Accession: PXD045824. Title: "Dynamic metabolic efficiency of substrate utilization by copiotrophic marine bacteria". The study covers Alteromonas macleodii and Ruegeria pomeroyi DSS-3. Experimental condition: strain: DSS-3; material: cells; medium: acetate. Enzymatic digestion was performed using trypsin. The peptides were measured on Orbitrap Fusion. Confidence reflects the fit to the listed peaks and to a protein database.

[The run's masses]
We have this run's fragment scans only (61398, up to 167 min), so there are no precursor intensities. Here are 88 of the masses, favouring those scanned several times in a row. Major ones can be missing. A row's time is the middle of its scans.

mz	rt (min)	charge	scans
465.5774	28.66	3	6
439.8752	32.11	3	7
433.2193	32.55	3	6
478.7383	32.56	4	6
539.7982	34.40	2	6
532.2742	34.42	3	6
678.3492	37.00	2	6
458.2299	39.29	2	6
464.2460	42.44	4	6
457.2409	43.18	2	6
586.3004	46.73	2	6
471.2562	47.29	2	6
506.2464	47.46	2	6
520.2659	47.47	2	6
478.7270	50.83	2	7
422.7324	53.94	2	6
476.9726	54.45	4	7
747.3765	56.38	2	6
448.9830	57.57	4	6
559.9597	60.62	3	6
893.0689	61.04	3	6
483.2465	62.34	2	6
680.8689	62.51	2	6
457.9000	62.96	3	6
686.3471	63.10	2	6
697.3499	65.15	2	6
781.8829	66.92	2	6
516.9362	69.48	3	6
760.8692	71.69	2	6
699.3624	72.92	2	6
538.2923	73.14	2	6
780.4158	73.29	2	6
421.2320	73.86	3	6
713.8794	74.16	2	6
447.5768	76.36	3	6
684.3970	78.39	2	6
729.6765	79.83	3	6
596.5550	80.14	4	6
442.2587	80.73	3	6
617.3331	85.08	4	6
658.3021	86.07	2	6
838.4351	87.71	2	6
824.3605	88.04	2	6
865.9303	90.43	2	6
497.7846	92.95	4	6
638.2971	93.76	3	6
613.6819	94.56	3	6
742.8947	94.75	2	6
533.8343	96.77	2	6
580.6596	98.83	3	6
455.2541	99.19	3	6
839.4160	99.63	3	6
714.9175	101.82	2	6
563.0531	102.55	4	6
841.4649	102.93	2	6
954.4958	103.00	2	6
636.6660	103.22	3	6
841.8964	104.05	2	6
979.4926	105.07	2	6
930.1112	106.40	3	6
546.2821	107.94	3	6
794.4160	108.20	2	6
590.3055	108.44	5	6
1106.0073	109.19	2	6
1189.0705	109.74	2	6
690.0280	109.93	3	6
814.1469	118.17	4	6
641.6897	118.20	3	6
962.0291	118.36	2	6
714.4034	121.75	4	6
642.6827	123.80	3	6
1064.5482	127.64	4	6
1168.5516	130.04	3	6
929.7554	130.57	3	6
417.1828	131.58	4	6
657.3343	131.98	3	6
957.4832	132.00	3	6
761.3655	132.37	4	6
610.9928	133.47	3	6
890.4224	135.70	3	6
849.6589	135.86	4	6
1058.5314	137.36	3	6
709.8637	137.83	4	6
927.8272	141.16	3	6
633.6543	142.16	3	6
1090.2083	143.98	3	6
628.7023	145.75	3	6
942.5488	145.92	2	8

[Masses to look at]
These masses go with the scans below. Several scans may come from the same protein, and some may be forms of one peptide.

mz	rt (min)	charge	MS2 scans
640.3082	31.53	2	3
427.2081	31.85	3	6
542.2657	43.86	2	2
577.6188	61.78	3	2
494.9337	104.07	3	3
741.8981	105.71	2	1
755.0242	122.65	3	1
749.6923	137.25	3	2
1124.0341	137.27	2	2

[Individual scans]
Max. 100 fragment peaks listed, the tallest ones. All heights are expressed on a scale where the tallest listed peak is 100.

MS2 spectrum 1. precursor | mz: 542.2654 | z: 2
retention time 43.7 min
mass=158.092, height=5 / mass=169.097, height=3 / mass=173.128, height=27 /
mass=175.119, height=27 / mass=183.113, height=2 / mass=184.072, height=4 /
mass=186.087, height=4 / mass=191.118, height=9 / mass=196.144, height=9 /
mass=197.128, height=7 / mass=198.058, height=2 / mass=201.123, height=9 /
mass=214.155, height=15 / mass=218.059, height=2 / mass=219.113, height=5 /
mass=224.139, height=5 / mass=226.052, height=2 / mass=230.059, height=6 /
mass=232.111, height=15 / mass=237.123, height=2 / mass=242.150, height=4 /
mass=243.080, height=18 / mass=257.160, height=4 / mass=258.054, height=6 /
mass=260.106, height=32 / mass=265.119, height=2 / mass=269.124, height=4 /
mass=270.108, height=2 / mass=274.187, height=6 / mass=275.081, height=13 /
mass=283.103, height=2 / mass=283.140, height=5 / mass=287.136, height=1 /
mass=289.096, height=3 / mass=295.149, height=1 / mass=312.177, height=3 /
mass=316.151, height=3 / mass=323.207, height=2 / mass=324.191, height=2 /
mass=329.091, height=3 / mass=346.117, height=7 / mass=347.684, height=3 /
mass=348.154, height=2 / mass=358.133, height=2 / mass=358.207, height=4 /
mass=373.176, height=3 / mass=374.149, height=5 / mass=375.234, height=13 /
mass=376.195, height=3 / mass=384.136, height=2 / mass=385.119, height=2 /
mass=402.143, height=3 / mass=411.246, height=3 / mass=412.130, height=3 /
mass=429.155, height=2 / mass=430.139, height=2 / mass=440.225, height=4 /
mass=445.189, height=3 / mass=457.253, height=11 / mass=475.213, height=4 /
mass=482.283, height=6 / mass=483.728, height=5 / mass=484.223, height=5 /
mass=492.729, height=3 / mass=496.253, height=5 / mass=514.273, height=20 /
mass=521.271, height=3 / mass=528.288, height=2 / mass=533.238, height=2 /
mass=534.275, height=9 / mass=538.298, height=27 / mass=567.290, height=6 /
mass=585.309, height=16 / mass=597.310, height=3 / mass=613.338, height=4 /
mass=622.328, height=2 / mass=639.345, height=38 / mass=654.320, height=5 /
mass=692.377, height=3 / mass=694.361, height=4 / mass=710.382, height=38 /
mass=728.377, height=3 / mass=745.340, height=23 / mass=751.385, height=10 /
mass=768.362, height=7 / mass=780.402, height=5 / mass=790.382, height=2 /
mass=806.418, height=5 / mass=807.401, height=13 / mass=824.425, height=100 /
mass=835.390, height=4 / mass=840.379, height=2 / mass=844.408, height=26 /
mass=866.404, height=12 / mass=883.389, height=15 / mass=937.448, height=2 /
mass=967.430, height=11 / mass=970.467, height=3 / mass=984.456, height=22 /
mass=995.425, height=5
Matched peaks:
- 175.119: y1 +R
- 274.187: y2 +V
- 375.234: y3 +T
- 538.298: y4 +Y
- 639.345: y5 +T
- 710.382: y6 +A
- 824.425: y7 +N
- 984.456: y8 +C(cam)
- 492.729: y8²⁺
- 260.106: b2 +VC(cam)
- 374.149: b3 +N
- 445.189: b4 +A
- 158.092: y1-NH3
- 257.160: y2-NH3
- 358.207: y3-NH3
- 521.271: y4-NH3
- 692.377: y6-H2O
- 806.418: y7-H2O
- 807.401: y7-NH3
- 967.430: y8-NH3
- 483.728: y8-H2O²⁺
- 484.223: y8-NH3²⁺
- 232.111: a2
- 173.128: internal-TV-CO
- 183.113: internal-TV-H2O
- 186.087: internal-NA
- 201.123: internal-TV
- 237.123: internal-TY-CO
- 265.119: internal-TY
- 269.124: internal-NAT-H2O
- 275.081: internal-C(cam)N
- 287.136: internal-NAT
- 346.117: internal-C(cam)NA
ID: VC(cam)NATYTVR 0.99

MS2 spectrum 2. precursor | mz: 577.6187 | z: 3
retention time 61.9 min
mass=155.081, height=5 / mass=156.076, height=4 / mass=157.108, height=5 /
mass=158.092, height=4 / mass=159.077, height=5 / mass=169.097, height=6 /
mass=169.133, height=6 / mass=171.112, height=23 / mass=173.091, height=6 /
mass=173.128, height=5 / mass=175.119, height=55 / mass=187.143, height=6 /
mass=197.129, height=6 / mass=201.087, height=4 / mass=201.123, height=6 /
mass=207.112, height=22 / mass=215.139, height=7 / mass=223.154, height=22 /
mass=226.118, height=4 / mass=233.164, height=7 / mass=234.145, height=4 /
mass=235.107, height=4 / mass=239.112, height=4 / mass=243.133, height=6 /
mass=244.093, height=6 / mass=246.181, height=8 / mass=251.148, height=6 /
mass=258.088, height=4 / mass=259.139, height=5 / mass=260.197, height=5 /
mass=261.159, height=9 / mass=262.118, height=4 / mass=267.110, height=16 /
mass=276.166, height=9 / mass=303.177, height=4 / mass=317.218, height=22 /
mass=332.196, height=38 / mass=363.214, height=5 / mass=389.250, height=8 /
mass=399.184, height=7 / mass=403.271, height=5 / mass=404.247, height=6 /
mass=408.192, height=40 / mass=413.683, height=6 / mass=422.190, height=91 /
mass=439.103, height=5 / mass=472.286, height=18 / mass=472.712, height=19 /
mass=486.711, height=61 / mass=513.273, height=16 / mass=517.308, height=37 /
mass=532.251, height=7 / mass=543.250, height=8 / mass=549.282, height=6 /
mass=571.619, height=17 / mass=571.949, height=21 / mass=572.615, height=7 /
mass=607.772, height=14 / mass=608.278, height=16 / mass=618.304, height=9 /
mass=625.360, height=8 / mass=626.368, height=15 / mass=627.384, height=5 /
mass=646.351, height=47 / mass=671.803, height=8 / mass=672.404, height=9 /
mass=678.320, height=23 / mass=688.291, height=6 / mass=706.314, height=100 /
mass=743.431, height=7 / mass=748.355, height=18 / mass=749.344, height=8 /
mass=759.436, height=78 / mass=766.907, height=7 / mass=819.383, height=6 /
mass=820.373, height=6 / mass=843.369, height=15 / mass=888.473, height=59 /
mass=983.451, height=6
Matched peaks:
- 175.119: y1 +R
- 276.166: y2 +T
- 389.250: y3 +I
- 517.308: y4 +Q
- 646.351: y5 +E
- 759.436: y6 +L
- 888.473: y7 +E
- 513.273: y8²⁺ +H
- 706.314: b5
- 843.369: b6 +H
- 422.190: b6²⁺
- 486.711: b7²⁺ +E
- 543.250: b8²⁺ +L
- 607.772: b9²⁺ +E
- 671.803: b10²⁺ +Q
- 157.108: y1-H2O
- 158.092: y1-NH3
- 259.139: y2-NH3
- 678.320: a5
- 571.619: parent-H2O³⁺
- 571.949: parent-NH3³⁺
- 187.143: internal-IT-CO
- 197.129: internal-IT-H2O
- 215.139: internal-IT
- 239.112: internal-EH-CO
- 243.133: internal-EL
- 267.110: internal-EH
- 608.278: b9²⁺ 13C
ID: RQYEEHELEQITR 0.99

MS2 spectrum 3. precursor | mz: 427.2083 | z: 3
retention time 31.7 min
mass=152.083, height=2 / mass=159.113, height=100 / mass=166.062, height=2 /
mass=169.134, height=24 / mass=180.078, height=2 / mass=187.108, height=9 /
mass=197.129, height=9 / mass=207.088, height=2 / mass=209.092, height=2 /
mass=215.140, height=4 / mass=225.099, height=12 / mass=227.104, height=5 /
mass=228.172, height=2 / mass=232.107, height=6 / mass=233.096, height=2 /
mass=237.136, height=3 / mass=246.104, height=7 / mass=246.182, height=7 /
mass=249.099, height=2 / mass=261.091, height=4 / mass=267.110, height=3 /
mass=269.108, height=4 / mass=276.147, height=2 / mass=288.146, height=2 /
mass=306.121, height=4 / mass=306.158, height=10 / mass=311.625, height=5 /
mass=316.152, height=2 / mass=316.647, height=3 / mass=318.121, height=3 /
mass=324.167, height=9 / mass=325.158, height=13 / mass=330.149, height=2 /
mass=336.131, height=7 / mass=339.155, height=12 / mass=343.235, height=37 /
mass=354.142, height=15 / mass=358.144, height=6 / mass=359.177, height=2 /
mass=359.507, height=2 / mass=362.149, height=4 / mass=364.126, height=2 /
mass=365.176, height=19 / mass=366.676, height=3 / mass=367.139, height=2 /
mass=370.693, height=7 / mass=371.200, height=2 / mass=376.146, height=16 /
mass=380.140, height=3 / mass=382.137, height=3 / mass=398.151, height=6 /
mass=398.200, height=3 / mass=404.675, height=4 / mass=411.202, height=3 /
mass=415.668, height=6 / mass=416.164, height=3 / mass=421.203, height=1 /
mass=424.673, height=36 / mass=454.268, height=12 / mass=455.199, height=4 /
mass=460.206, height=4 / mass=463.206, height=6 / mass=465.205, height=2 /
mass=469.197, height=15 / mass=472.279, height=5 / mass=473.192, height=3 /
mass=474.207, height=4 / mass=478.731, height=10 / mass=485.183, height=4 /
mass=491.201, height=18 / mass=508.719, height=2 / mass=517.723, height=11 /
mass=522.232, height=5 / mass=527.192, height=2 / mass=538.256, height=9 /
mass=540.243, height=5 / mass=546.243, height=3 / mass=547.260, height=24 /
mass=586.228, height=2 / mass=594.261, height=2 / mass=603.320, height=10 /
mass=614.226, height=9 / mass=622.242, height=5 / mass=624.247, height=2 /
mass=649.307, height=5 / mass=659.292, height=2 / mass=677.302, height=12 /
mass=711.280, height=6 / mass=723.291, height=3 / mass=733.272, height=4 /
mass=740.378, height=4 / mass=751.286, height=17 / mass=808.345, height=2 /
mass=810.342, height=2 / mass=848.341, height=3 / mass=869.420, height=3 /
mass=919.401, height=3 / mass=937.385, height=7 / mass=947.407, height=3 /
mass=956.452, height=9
Matched peaks:
- 246.182: y2 +VK
- 343.235: y3 +P
- 472.279: y4 +E
- 603.320: y5 +M
- 740.378: y6 +H
- 370.693: y6²⁺
- 869.420: y7 +E
- 956.452: y8 +S
- 478.731: y8²⁺
- 547.260: y9²⁺ +H
- 365.176: y9³⁺
- 398.200: y10³⁺ +V
- 187.108: b2 +SV
- 324.167: b3 +H
- 411.202: b4 +S
- 540.243: b5 +E
- 677.302: b6 +H
- 339.155: b6²⁺
- 808.345: b7 +M
- 404.675: b7²⁺
- 937.385: b8 +E
- 469.197: b8²⁺
- 517.723: b9²⁺ +P
- 228.172: y2-H2O
- 454.268: y4-H2O
- 538.256: y9-H2O²⁺
- 306.158: b3-H2O
- 522.232: b5-H2O
- 659.292: b6-H2O
- 330.149: b6-H2O²⁺
- 508.719: b9-H2O²⁺
- 159.113: a2
- 649.307: a6
- 421.203: parent-H2O³⁺
- 169.134: internal-PV-CO
- 197.129: internal-PV
- 207.088: internal-HS-H2O
- 209.092: internal-EP-H2O
- 225.099: internal-HS
- 227.104: internal-EP
- 233.096: internal-ME-CO
- 237.136: internal-VH
- 249.099: internal-EH-H2O
- 261.091: internal-ME
- 267.110: internal-EH
- 269.108: internal-HM
- 336.131: internal-HSE-H2O
- 354.142: internal-HSE
- 358.144: internal-MEP
- 380.140: internal-EHM-H2O
- 398.151: internal-EHM
- 485.183: internal-SEHM
- 491.201: internal-HSEH
- 527.192: internal-EHME
ID: SVHSEHMEPVK 0.99

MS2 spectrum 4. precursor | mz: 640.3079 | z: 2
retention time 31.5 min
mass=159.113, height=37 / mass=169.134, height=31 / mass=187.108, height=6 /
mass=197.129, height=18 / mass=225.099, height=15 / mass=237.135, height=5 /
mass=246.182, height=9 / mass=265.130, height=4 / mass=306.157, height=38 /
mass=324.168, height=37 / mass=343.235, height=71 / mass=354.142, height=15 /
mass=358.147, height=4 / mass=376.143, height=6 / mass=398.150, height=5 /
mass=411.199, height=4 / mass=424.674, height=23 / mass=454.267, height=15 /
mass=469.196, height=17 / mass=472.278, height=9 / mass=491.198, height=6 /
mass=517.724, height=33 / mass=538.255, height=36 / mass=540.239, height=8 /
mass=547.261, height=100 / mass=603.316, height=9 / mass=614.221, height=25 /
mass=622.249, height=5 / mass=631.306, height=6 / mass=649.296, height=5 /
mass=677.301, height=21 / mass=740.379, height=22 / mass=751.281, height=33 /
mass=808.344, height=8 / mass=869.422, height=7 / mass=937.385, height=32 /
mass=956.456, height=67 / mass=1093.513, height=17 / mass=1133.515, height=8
The same neutral mass as scan 3, at another charge and at about the same time. Shared peaks include that scan's y2, y3, y4, y5, y6, y7, y8 and y9²⁺.
Matched peaks:
- 246.182: y2 +VK
- 343.235: y3 +P
- 472.278: y4 +E
- 603.316: y5 +M
- 740.379: y6 +H
- 869.422: y7 +E
- 956.456: y8 +S
- 1093.513: y9 +H
- 547.261: y9²⁺
- 187.108: b2 +SV
- 324.168: b3 +H
- 411.199: b4 +S
- 540.239: b5 +E
- 677.301: b6 +H
- 808.344: b7 +M
- 937.385: b8 +E
- 469.196: b8²⁺
- 517.724: b9²⁺ +P
- 1133.515: b10 +V
- 454.267: y4-H2O
- 538.255: y9-H2O²⁺
- 306.157: b3-H2O
- 159.113: a2
- 631.306: parent-H2O²⁺
- 169.134: internal-PV-CO
- 197.129: internal-PV
- 225.099: internal-HS
- 237.135: internal-VH
- 354.142: internal-HSE
- 358.147: internal-MEP
- 398.150: internal-EHM
- 491.198: internal-HSEH
ID: SVHSEHMEPVK 0.99

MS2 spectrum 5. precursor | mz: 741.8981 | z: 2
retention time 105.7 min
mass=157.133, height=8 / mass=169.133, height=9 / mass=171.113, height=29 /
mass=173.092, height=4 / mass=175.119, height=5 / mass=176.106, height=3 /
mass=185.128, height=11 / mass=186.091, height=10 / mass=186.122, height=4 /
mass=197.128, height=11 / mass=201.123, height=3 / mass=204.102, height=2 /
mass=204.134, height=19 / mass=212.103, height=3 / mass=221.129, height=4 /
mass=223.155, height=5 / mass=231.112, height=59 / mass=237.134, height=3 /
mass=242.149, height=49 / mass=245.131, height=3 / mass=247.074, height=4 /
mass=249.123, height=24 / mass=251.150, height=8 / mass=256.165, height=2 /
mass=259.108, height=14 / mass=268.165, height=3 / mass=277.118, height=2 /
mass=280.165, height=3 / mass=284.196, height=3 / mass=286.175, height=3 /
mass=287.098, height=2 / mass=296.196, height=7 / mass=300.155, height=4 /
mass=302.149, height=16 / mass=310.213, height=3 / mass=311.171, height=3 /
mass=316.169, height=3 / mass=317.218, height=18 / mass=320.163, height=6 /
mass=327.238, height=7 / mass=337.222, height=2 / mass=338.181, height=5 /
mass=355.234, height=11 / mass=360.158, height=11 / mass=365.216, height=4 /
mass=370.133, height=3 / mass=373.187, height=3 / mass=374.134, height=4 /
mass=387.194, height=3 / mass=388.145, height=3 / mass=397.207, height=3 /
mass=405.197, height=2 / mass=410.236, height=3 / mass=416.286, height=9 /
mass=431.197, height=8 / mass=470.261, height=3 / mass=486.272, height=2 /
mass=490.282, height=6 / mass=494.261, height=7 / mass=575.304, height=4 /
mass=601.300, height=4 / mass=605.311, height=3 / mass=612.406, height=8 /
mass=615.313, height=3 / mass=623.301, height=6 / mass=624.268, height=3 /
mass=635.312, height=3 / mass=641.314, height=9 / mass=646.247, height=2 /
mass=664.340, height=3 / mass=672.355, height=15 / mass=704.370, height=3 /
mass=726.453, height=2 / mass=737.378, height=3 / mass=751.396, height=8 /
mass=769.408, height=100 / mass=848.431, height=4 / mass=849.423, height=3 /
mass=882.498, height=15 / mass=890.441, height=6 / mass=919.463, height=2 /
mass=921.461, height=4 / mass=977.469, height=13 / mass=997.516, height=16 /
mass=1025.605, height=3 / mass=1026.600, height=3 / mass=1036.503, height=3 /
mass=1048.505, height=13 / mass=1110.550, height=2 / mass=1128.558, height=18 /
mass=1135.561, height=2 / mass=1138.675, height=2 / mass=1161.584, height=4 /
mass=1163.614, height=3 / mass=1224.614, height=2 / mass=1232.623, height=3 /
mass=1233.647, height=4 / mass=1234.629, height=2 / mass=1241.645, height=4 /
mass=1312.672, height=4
Matched peaks:
- 405.197: y3 +EEK
- 575.304: y5 +GL
- 672.355: y6 +P
- 769.408: y7 +P
- 882.498: y8 +L
- 997.516: y9 +D
- 1128.558: y10 +M
- 1241.645: y11 +L
- 1312.672: y12 +A
- 171.113: b2 +AV
- 242.149: b3 +A
- 355.234: b4 +L
- 486.272: b5 +M
- 601.300: b6 +D
- 751.396: y7-H2O
- 1110.550: y10-H2O
- 1224.614: y11-NH3
- 337.222: b4-H2O
- 327.238: a4
- 268.165: internal-PGL
- 284.196: internal-VAL
- 300.155: internal-GLE
- 316.169: internal-ALM
- 360.158: internal-LMD
- 365.216: internal-LPPG
- 397.207: internal-PGLE
- 431.197: internal-ALMD
- 494.261: internal-PPGLE
- 623.301: internal-PPGLEE
ID: AVALMDLPPGLEEK 0.99
Probable co-eluting peptide: FTALASGEVDMLAR (2+, m/z 740.88): y1 175.119, b2 249.123, y4 490.282, y6 704.370, y8 890.441, y9 977.469, y10 1048.505, y11 1161.584, y12 1232.623

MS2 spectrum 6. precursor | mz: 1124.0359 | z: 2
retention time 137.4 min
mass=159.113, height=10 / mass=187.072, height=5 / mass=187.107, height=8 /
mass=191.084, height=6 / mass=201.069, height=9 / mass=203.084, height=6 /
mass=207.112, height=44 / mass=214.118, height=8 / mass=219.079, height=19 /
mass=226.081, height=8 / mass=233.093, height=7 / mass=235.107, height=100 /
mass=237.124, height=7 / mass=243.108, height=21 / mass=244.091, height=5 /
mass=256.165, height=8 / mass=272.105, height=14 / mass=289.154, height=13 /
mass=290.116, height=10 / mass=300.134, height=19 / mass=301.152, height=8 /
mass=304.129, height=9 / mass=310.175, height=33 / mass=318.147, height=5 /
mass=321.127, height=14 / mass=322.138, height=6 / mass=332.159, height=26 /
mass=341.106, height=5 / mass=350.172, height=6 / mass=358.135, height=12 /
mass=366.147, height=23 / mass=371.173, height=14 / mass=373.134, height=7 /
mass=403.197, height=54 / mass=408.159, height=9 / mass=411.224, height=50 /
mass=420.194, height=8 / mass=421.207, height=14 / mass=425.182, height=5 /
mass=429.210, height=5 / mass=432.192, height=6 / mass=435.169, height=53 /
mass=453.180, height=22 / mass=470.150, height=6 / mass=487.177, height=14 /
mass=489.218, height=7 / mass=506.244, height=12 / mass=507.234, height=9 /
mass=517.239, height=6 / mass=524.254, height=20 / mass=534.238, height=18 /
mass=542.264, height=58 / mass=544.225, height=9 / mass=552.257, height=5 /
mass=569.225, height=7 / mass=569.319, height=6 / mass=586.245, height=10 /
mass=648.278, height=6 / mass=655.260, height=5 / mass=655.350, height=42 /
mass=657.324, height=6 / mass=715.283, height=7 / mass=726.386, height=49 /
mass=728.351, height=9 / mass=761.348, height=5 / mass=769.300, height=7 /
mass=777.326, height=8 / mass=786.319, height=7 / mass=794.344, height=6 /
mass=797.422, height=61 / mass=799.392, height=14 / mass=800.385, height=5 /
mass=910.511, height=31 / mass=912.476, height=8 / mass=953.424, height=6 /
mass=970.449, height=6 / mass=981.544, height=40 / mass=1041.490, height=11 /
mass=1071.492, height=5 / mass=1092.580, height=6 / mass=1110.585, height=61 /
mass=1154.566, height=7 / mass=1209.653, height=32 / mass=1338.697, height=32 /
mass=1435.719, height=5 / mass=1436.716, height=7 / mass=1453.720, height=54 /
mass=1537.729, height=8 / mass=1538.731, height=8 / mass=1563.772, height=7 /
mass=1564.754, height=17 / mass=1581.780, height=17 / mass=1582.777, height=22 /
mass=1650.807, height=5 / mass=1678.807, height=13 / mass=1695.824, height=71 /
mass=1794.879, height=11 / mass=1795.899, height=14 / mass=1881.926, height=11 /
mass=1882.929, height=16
Matched peaks:
- 310.175: y2 +YK
- 411.224: y3 +T
- 542.264: y4 +M
- 655.350: y5 +L
- 726.386: y6 +A
- 797.422: y7 +A
- 910.511: y8 +L
- 981.544: y9 +A
- 1110.585: y10 +E
- 1209.653: y11 +V
- 1338.697: y12 +E
- 1453.720: y13 +D
- 1581.780: y14 +Q
- 1695.824: y15 +N
- 1794.879: y16 +V
- 1881.926: y17 +S
- 235.107: b2 +YA
- 366.147: b3 +M
- 453.180: b4 +S
- 794.344: b7 +VNQ
- 524.254: y4-H2O
- 1092.580: y10-H2O
- 1435.719: y13-H2O
- 1563.772: y14-H2O
- 1564.754: y14-NH3
- 1678.807: y15-NH3
- 435.169: b4-H2O
- 534.238: b5-H2O
- 648.278: b6-H2O
- 777.326: b7-NH3
- 207.112: a2
- 425.182: a4
- 159.113: internal-SV-CO
- 187.107: internal-SV
- 191.084: internal-MS-CO
- 201.069: internal-MS-H2O
- 203.084: internal-AM
- 214.118: internal-VN
- 219.079: internal-MS
- 233.093: internal-MT
- 243.108: internal-NQ
- 244.091: internal-QD
- 256.165: internal-ALA
- 272.105: internal-AMS-H2O
- 290.116: internal-AMS
- 301.152: internal-SVN
- 318.147: internal-MSV
- 358.135: internal-NQD
- 373.134: internal-QDE
- 429.210: internal-SVNQ
- 432.192: internal-MSVN
- 487.177: internal-NQDE
- 1436.716: y13-H2O 13C
- 1582.777: y14 13C
- 1882.929: y17 13C
ID: YAMSVNQDEVEALAALMTYK 0.99

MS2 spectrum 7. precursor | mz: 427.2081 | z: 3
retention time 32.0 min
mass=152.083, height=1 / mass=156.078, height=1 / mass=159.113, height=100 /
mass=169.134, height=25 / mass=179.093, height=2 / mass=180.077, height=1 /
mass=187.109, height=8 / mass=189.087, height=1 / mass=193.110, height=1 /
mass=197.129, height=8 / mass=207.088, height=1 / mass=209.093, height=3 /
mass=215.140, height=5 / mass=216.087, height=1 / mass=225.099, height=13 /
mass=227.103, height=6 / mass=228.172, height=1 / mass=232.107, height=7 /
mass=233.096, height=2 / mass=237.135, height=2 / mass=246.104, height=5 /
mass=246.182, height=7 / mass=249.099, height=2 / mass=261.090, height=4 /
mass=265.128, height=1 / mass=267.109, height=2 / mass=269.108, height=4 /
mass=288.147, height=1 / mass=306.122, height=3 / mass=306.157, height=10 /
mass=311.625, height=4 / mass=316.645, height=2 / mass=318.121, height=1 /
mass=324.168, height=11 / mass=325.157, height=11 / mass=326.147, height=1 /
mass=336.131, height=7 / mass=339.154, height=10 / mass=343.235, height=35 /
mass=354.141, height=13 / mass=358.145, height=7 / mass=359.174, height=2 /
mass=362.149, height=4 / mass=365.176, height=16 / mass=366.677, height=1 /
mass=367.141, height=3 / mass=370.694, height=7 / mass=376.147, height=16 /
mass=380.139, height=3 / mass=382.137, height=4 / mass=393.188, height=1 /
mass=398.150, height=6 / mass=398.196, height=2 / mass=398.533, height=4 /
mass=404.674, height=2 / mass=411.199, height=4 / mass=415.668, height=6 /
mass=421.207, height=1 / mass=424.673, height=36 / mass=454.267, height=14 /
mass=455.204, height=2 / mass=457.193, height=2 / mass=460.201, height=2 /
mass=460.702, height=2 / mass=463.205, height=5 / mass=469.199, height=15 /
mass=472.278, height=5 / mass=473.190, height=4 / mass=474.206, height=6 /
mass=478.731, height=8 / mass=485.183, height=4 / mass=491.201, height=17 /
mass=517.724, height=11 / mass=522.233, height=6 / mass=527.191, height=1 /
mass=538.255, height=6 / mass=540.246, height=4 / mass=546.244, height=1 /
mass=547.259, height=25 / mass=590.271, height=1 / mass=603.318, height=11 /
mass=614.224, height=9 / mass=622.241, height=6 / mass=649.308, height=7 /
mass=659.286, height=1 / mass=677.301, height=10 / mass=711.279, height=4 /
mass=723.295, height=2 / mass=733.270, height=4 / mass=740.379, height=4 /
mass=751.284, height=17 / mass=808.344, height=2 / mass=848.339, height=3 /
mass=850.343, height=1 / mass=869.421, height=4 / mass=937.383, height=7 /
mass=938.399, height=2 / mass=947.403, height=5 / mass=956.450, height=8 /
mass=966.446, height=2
Same precursor as scan 3 and at about the same time. The peaks in common include that scan's y6, y6²⁺, y7, y8, y8²⁺, y9²⁺, y9³⁺ and y10³⁺.
Matched peaks:
- 246.182: y2 +VK
- 343.235: y3 +P
- 472.278: y4 +E
- 603.318: y5 +M
- 740.379: y6 +H
- 370.694: y6²⁺
- 869.421: y7 +E
- 956.450: y8 +S
- 478.731: y8²⁺
- 547.259: y9²⁺ +H
- 365.176: y9³⁺
- 398.196: y10³⁺ +V
- 187.109: b2 +SV
- 324.168: b3 +H
- 411.199: b4 +S
- 540.246: b5 +E
- 677.301: b6 +H
- 339.154: b6²⁺
- 808.344: b7 +M
- 404.674: b7²⁺
- 937.383: b8 +E
- 469.199: b8²⁺
- 517.724: b9²⁺ +P
- 228.172: y2-H2O
- 454.267: y4-H2O
- 538.255: y9-H2O²⁺
- 306.157: b3-H2O
- 393.188: b4-H2O
- 522.233: b5-H2O
- 659.286: b6-H2O
- 159.113: a2
- 649.308: a6
- 421.207: parent-H2O³⁺
- 169.134: internal-PV-CO
- 197.129: internal-PV
- 207.088: internal-HS-H2O
- 209.093: internal-EP-H2O
- 225.099: internal-HS
- 227.103: internal-EP
- 233.096: internal-ME-CO
- 237.135: internal-VH
- 249.099: internal-EH-H2O
- 261.090: internal-ME
- 267.109: internal-EH
- 269.108: internal-HM
- 336.131: internal-HSE-H2O
- 354.141: internal-HSE
- 358.145: internal-MEP
- 380.139: internal-EHM-H2O
- 398.150: internal-EHM
- 485.183: internal-SEHM
- 491.201: internal-HSEH
- 527.191: internal-EHME
ID: SVHSEHMEPVK 0.99

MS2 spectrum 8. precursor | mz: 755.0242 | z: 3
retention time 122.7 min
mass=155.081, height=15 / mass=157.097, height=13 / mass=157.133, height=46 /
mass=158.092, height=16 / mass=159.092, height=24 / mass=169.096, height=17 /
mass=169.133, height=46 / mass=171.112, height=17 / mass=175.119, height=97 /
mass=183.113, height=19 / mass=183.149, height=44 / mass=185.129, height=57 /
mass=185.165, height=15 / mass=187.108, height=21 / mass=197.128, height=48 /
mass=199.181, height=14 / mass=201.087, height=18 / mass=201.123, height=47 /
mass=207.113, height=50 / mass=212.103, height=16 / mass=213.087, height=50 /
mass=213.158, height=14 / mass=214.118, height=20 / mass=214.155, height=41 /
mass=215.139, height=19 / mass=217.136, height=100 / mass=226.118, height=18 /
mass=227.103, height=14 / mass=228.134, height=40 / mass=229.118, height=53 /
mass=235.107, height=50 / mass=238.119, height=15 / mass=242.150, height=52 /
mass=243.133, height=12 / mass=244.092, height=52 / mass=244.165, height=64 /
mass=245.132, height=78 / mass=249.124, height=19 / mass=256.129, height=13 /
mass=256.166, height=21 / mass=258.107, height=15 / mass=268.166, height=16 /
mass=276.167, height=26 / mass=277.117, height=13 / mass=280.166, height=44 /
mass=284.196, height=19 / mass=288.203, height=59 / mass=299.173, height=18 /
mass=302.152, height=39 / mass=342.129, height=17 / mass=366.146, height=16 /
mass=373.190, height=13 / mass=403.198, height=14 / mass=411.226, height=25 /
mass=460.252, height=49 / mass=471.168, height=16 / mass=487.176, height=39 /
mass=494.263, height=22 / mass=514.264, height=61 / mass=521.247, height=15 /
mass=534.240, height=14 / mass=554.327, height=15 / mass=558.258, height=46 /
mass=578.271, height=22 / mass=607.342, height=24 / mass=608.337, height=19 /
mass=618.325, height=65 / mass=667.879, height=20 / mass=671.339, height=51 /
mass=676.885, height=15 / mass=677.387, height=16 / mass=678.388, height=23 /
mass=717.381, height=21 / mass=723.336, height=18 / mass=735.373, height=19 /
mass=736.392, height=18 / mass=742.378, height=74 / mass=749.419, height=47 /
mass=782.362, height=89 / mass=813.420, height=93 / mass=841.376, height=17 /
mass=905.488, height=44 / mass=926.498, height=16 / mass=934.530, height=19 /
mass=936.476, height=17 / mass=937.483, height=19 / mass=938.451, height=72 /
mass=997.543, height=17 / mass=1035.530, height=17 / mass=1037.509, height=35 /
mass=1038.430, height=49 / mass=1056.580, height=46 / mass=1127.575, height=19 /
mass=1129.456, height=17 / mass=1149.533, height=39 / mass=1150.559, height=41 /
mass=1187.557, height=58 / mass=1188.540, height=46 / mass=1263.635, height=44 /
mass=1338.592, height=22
Relative to scan 6, this peptide measures about 15.99 Da heavier. Recurring here: scan 6's b2, b3 and y3. Moved by the same mass: that scan's y4 to 558.258, y5 to 671.339, y6 to 742.378, y7 to 813.420, y8 to 926.498.
Matched peaks:
- 411.226: y3 +TYK
- 558.258: y4 +M(ox)
- 671.339: y5 +L
- 742.378: y6 +A
- 813.420: y7 +A
- 926.498: y8 +L
- 997.543: y9 +A
- 735.373: y13²⁺
- 235.107: b2 +YA
- 366.146: b3 +M
- 1038.430: b9
- 494.263: y4-CH4SO
- 607.342: y5-CH4SO
- 749.419: y7-CH4SO
- 534.240: b5-H2O
- 207.113: a2
ID: YAMSVNQDEVEALAALM(ox)TYK 0.99

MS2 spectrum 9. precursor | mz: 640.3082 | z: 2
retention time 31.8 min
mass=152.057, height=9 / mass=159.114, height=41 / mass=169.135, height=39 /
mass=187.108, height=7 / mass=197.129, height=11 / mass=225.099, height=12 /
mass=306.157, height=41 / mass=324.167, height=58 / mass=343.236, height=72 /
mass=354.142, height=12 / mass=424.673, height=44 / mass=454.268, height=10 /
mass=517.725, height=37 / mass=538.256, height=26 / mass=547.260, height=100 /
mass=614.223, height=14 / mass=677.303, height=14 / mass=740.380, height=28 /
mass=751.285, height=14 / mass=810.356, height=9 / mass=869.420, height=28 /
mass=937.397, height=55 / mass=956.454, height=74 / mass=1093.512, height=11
Same precursor as scan 4 and at about the same time. Recurring here: that scan's b8, b9²⁺, y3, y6, y7, y8, y9 and y9²⁺.
Matched peaks:
- 343.236: y3 +PVK
- 740.380: y6 +HME
- 869.420: y7 +E
- 956.454: y8 +S
- 1093.512: y9 +H
- 547.260: y9²⁺
- 187.108: b2 +SV
- 324.167: b3 +H
- 677.303: b6 +SEH
- 937.397: b8 +ME
- 517.725: b9²⁺ +P
- 454.268: y4-H2O
- 538.256: y9-H2O²⁺
- 306.157: b3-H2O
- 159.114: a2
- 169.135: internal-PV-CO
- 197.129: internal-PV
- 225.099: internal-HS
- 354.142: internal-HSE
ID: SVHSEHMEPVK 0.99

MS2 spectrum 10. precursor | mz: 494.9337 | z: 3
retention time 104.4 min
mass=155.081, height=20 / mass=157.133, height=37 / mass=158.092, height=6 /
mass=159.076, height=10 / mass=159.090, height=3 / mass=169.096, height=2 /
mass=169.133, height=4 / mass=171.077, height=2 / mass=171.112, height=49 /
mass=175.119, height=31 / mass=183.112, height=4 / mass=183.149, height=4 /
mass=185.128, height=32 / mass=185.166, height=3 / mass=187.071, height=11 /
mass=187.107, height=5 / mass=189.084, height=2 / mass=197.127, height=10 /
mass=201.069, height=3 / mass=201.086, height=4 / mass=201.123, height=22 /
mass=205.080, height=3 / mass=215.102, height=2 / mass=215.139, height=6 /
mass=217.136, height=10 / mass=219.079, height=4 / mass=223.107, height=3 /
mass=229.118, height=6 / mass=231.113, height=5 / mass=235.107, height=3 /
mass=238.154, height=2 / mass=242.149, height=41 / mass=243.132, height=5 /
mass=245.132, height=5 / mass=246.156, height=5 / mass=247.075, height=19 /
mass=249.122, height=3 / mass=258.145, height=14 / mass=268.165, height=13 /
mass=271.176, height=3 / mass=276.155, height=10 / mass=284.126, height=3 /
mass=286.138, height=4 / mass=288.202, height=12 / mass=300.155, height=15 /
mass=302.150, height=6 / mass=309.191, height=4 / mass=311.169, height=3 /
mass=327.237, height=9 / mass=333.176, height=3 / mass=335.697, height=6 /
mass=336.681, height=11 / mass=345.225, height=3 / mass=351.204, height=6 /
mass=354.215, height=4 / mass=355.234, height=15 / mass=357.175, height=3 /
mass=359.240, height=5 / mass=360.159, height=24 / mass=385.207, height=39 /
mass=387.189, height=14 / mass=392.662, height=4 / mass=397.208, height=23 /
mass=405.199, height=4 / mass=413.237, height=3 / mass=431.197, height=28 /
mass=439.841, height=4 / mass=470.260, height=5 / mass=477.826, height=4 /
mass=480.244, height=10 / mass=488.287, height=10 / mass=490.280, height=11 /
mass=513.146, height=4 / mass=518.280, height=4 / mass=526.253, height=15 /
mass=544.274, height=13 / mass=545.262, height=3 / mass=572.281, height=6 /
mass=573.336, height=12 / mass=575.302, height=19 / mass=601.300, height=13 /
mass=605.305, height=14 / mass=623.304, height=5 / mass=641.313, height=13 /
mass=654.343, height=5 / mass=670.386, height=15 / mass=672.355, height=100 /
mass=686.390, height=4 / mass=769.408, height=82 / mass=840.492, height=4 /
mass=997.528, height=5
Same neutral mass as scan 5, at another charge. Recurring here: that scan's b2, b3, b4, b6, y3, y5, y6 and y7.
Matched peaks:
- 276.155: y2 +EK
- 405.199: y3 +E
- 518.280: y4 +L
- 575.302: y5 +G
- 672.355: y6 +P
- 336.681: y6²⁺
- 769.408: y7 +P
- 385.207: y7²⁺
- 171.112: b2 +AV
- 242.149: b3 +A
- 355.234: b4 +L
- 601.300: b6 +MD
- 258.145: y2-H2O
- 387.189: y3-H2O
- 654.343: y6-H2O
- 327.237: a4
- 155.081: internal-PG
- 157.133: internal-AL-CO
- 185.128: internal-AL
- 201.123: internal-DL-CO
- 215.139: internal-LE-CO
- 217.136: internal-LM-CO
- 219.079: internal-MD-CO
- 229.118: internal-DL
- 243.132: internal-LE
- 245.132: internal-LM
- 247.075: internal-MD
- 268.165: internal-PGL
- 300.155: internal-GLE
- 360.159: internal-LMD
- 397.208: internal-PGLE
- 431.197: internal-ALMD
- 526.253: internal-PGLEE
- 623.304: internal-PPGLEE
ID: AVALMDLPPGLEEK 0.99

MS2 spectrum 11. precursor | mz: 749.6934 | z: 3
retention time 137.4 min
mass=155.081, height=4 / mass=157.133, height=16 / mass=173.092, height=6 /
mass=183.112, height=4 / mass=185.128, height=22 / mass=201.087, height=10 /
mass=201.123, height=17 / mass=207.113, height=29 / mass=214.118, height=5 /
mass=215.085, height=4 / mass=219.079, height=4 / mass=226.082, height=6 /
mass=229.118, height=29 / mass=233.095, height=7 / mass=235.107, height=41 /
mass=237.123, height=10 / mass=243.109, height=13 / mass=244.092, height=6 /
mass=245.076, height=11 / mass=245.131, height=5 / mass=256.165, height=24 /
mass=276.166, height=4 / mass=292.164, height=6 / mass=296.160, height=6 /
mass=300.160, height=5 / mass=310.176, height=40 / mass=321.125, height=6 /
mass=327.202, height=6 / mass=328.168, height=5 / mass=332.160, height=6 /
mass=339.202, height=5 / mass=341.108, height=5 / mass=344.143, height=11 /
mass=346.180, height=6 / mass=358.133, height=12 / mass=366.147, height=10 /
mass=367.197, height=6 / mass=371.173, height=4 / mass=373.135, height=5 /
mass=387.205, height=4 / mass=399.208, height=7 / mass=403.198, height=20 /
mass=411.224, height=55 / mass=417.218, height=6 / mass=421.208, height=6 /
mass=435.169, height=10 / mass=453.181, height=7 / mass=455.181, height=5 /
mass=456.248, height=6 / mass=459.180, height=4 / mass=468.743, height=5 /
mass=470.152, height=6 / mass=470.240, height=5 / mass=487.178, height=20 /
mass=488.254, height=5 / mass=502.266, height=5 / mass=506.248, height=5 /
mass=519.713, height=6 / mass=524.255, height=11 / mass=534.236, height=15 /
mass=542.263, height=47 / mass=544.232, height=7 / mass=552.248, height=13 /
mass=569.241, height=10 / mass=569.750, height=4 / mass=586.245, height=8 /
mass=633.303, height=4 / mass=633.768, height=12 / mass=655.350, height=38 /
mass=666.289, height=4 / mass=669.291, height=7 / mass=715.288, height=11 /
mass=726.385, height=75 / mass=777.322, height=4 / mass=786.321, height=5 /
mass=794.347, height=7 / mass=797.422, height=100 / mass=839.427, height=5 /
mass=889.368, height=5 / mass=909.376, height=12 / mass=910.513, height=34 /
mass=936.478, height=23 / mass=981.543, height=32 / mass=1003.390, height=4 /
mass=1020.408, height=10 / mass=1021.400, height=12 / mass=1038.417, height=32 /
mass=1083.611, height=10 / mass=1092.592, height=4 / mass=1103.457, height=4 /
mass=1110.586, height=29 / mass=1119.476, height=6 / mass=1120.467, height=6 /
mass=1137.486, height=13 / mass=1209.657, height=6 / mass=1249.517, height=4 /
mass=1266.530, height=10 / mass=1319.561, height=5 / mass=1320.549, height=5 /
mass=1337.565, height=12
The same neutral mass as scan 6, at another charge and at about the same time. The peaks in common include scan 6's y4, y5, y6, y7, y8, y9, y10 and y11.
Matched peaks:
- 310.176: y2 +YK
- 411.224: y3 +T
- 542.263: y4 +M
- 655.350: y5 +L
- 726.385: y6 +A
- 797.422: y7 +A
- 910.513: y8 +L
- 981.543: y9 +A
- 1110.586: y10 +E
- 1209.657: y11 +V
- 235.107: b2 +YA
- 366.147: b3 +M
- 453.181: b4 +S
- 552.248: b5 +V
- 666.289: b6 +N
- 794.347: b7 +Q
- 909.376: b8 +D
- 1038.417: b9 +E
- 1137.486: b10 +V
- 1266.530: b11 +E
- 1337.565: b12 +A
- 292.164: y2-H2O
- 524.255: y4-H2O
- 435.169: b4-H2O
- 534.236: b5-H2O
- 777.322: b7-NH3
- 1020.408: b9-H2O
- 1021.400: b9-NH3
- 1119.476: b10-H2O
- 1120.467: b10-NH3
- 1319.561: b12-H2O
- 1320.549: b12-NH3
- 207.113: a2
- 157.133: internal-AL-CO
- 173.092: internal-EA-CO
- 185.128: internal-AL
- 201.087: internal-EA
- 201.123: internal-EV-CO
- 214.118: internal-VN
- 215.085: internal-MT-H2O
- 219.079: internal-MS
- 229.118: internal-EV
- 233.095: internal-MT
- 243.109: internal-NQ
- 244.092: internal-QD
- 245.076: internal-DE
- 245.131: internal-LM
- 256.165: internal-ALA
- 327.202: internal-ALAA
- 328.168: internal-LMT-H2O
- 344.143: internal-DEV
- 346.180: internal-LMT
- 358.133: internal-NQD
- 373.135: internal-QDE
- 387.205: internal-AALM
- 417.218: internal-ALMT
- 487.178: internal-NQDE
ID: YAMSVNQDEVEALAALMTYK 0.99

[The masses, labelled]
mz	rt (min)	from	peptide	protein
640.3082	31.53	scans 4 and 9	SVHSEHMEPVK	Glutamate dehydrogenase (Q5LSM4)
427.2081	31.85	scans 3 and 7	SVHSEHMEPVK	Glutamate dehydrogenase (Q5LSM4)
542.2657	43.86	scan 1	VC(cam)NATYTVR	Glutamate dehydrogenase (Q5LSM4)
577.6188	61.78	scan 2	RQYEEHELEQITR	Glutamate dehydrogenase (Q5LSM4)
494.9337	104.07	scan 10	AVALMDLPPGLEEK	Glutamate dehydrogenase (Q5LSM4)
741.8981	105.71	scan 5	AVALMDLPPGLEEK	Glutamate dehydrogenase (Q5LSM4)
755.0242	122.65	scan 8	YAMSVNQDEVEALAALM(ox)TYK	Glutamate dehydrogenase (Q5LSM4)
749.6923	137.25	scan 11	YAMSVNQDEVEALAALMTYK	Glutamate dehydrogenase (Q5LSM4)
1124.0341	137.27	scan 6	YAMSVNQDEVEALAALMTYK	Glutamate dehydrogenase (Q5LSM4)

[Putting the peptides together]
- Scans 1, 2, 3, 4, 5, 6, 7, 8, 9, 10 and 11: 5 peptides of Glutamate dehydrogenase (SPO1743, Q5LSM4). These scans cover residues 20-33, 36-44, 61-71, 76-95 and 115-127 of its 476 residues.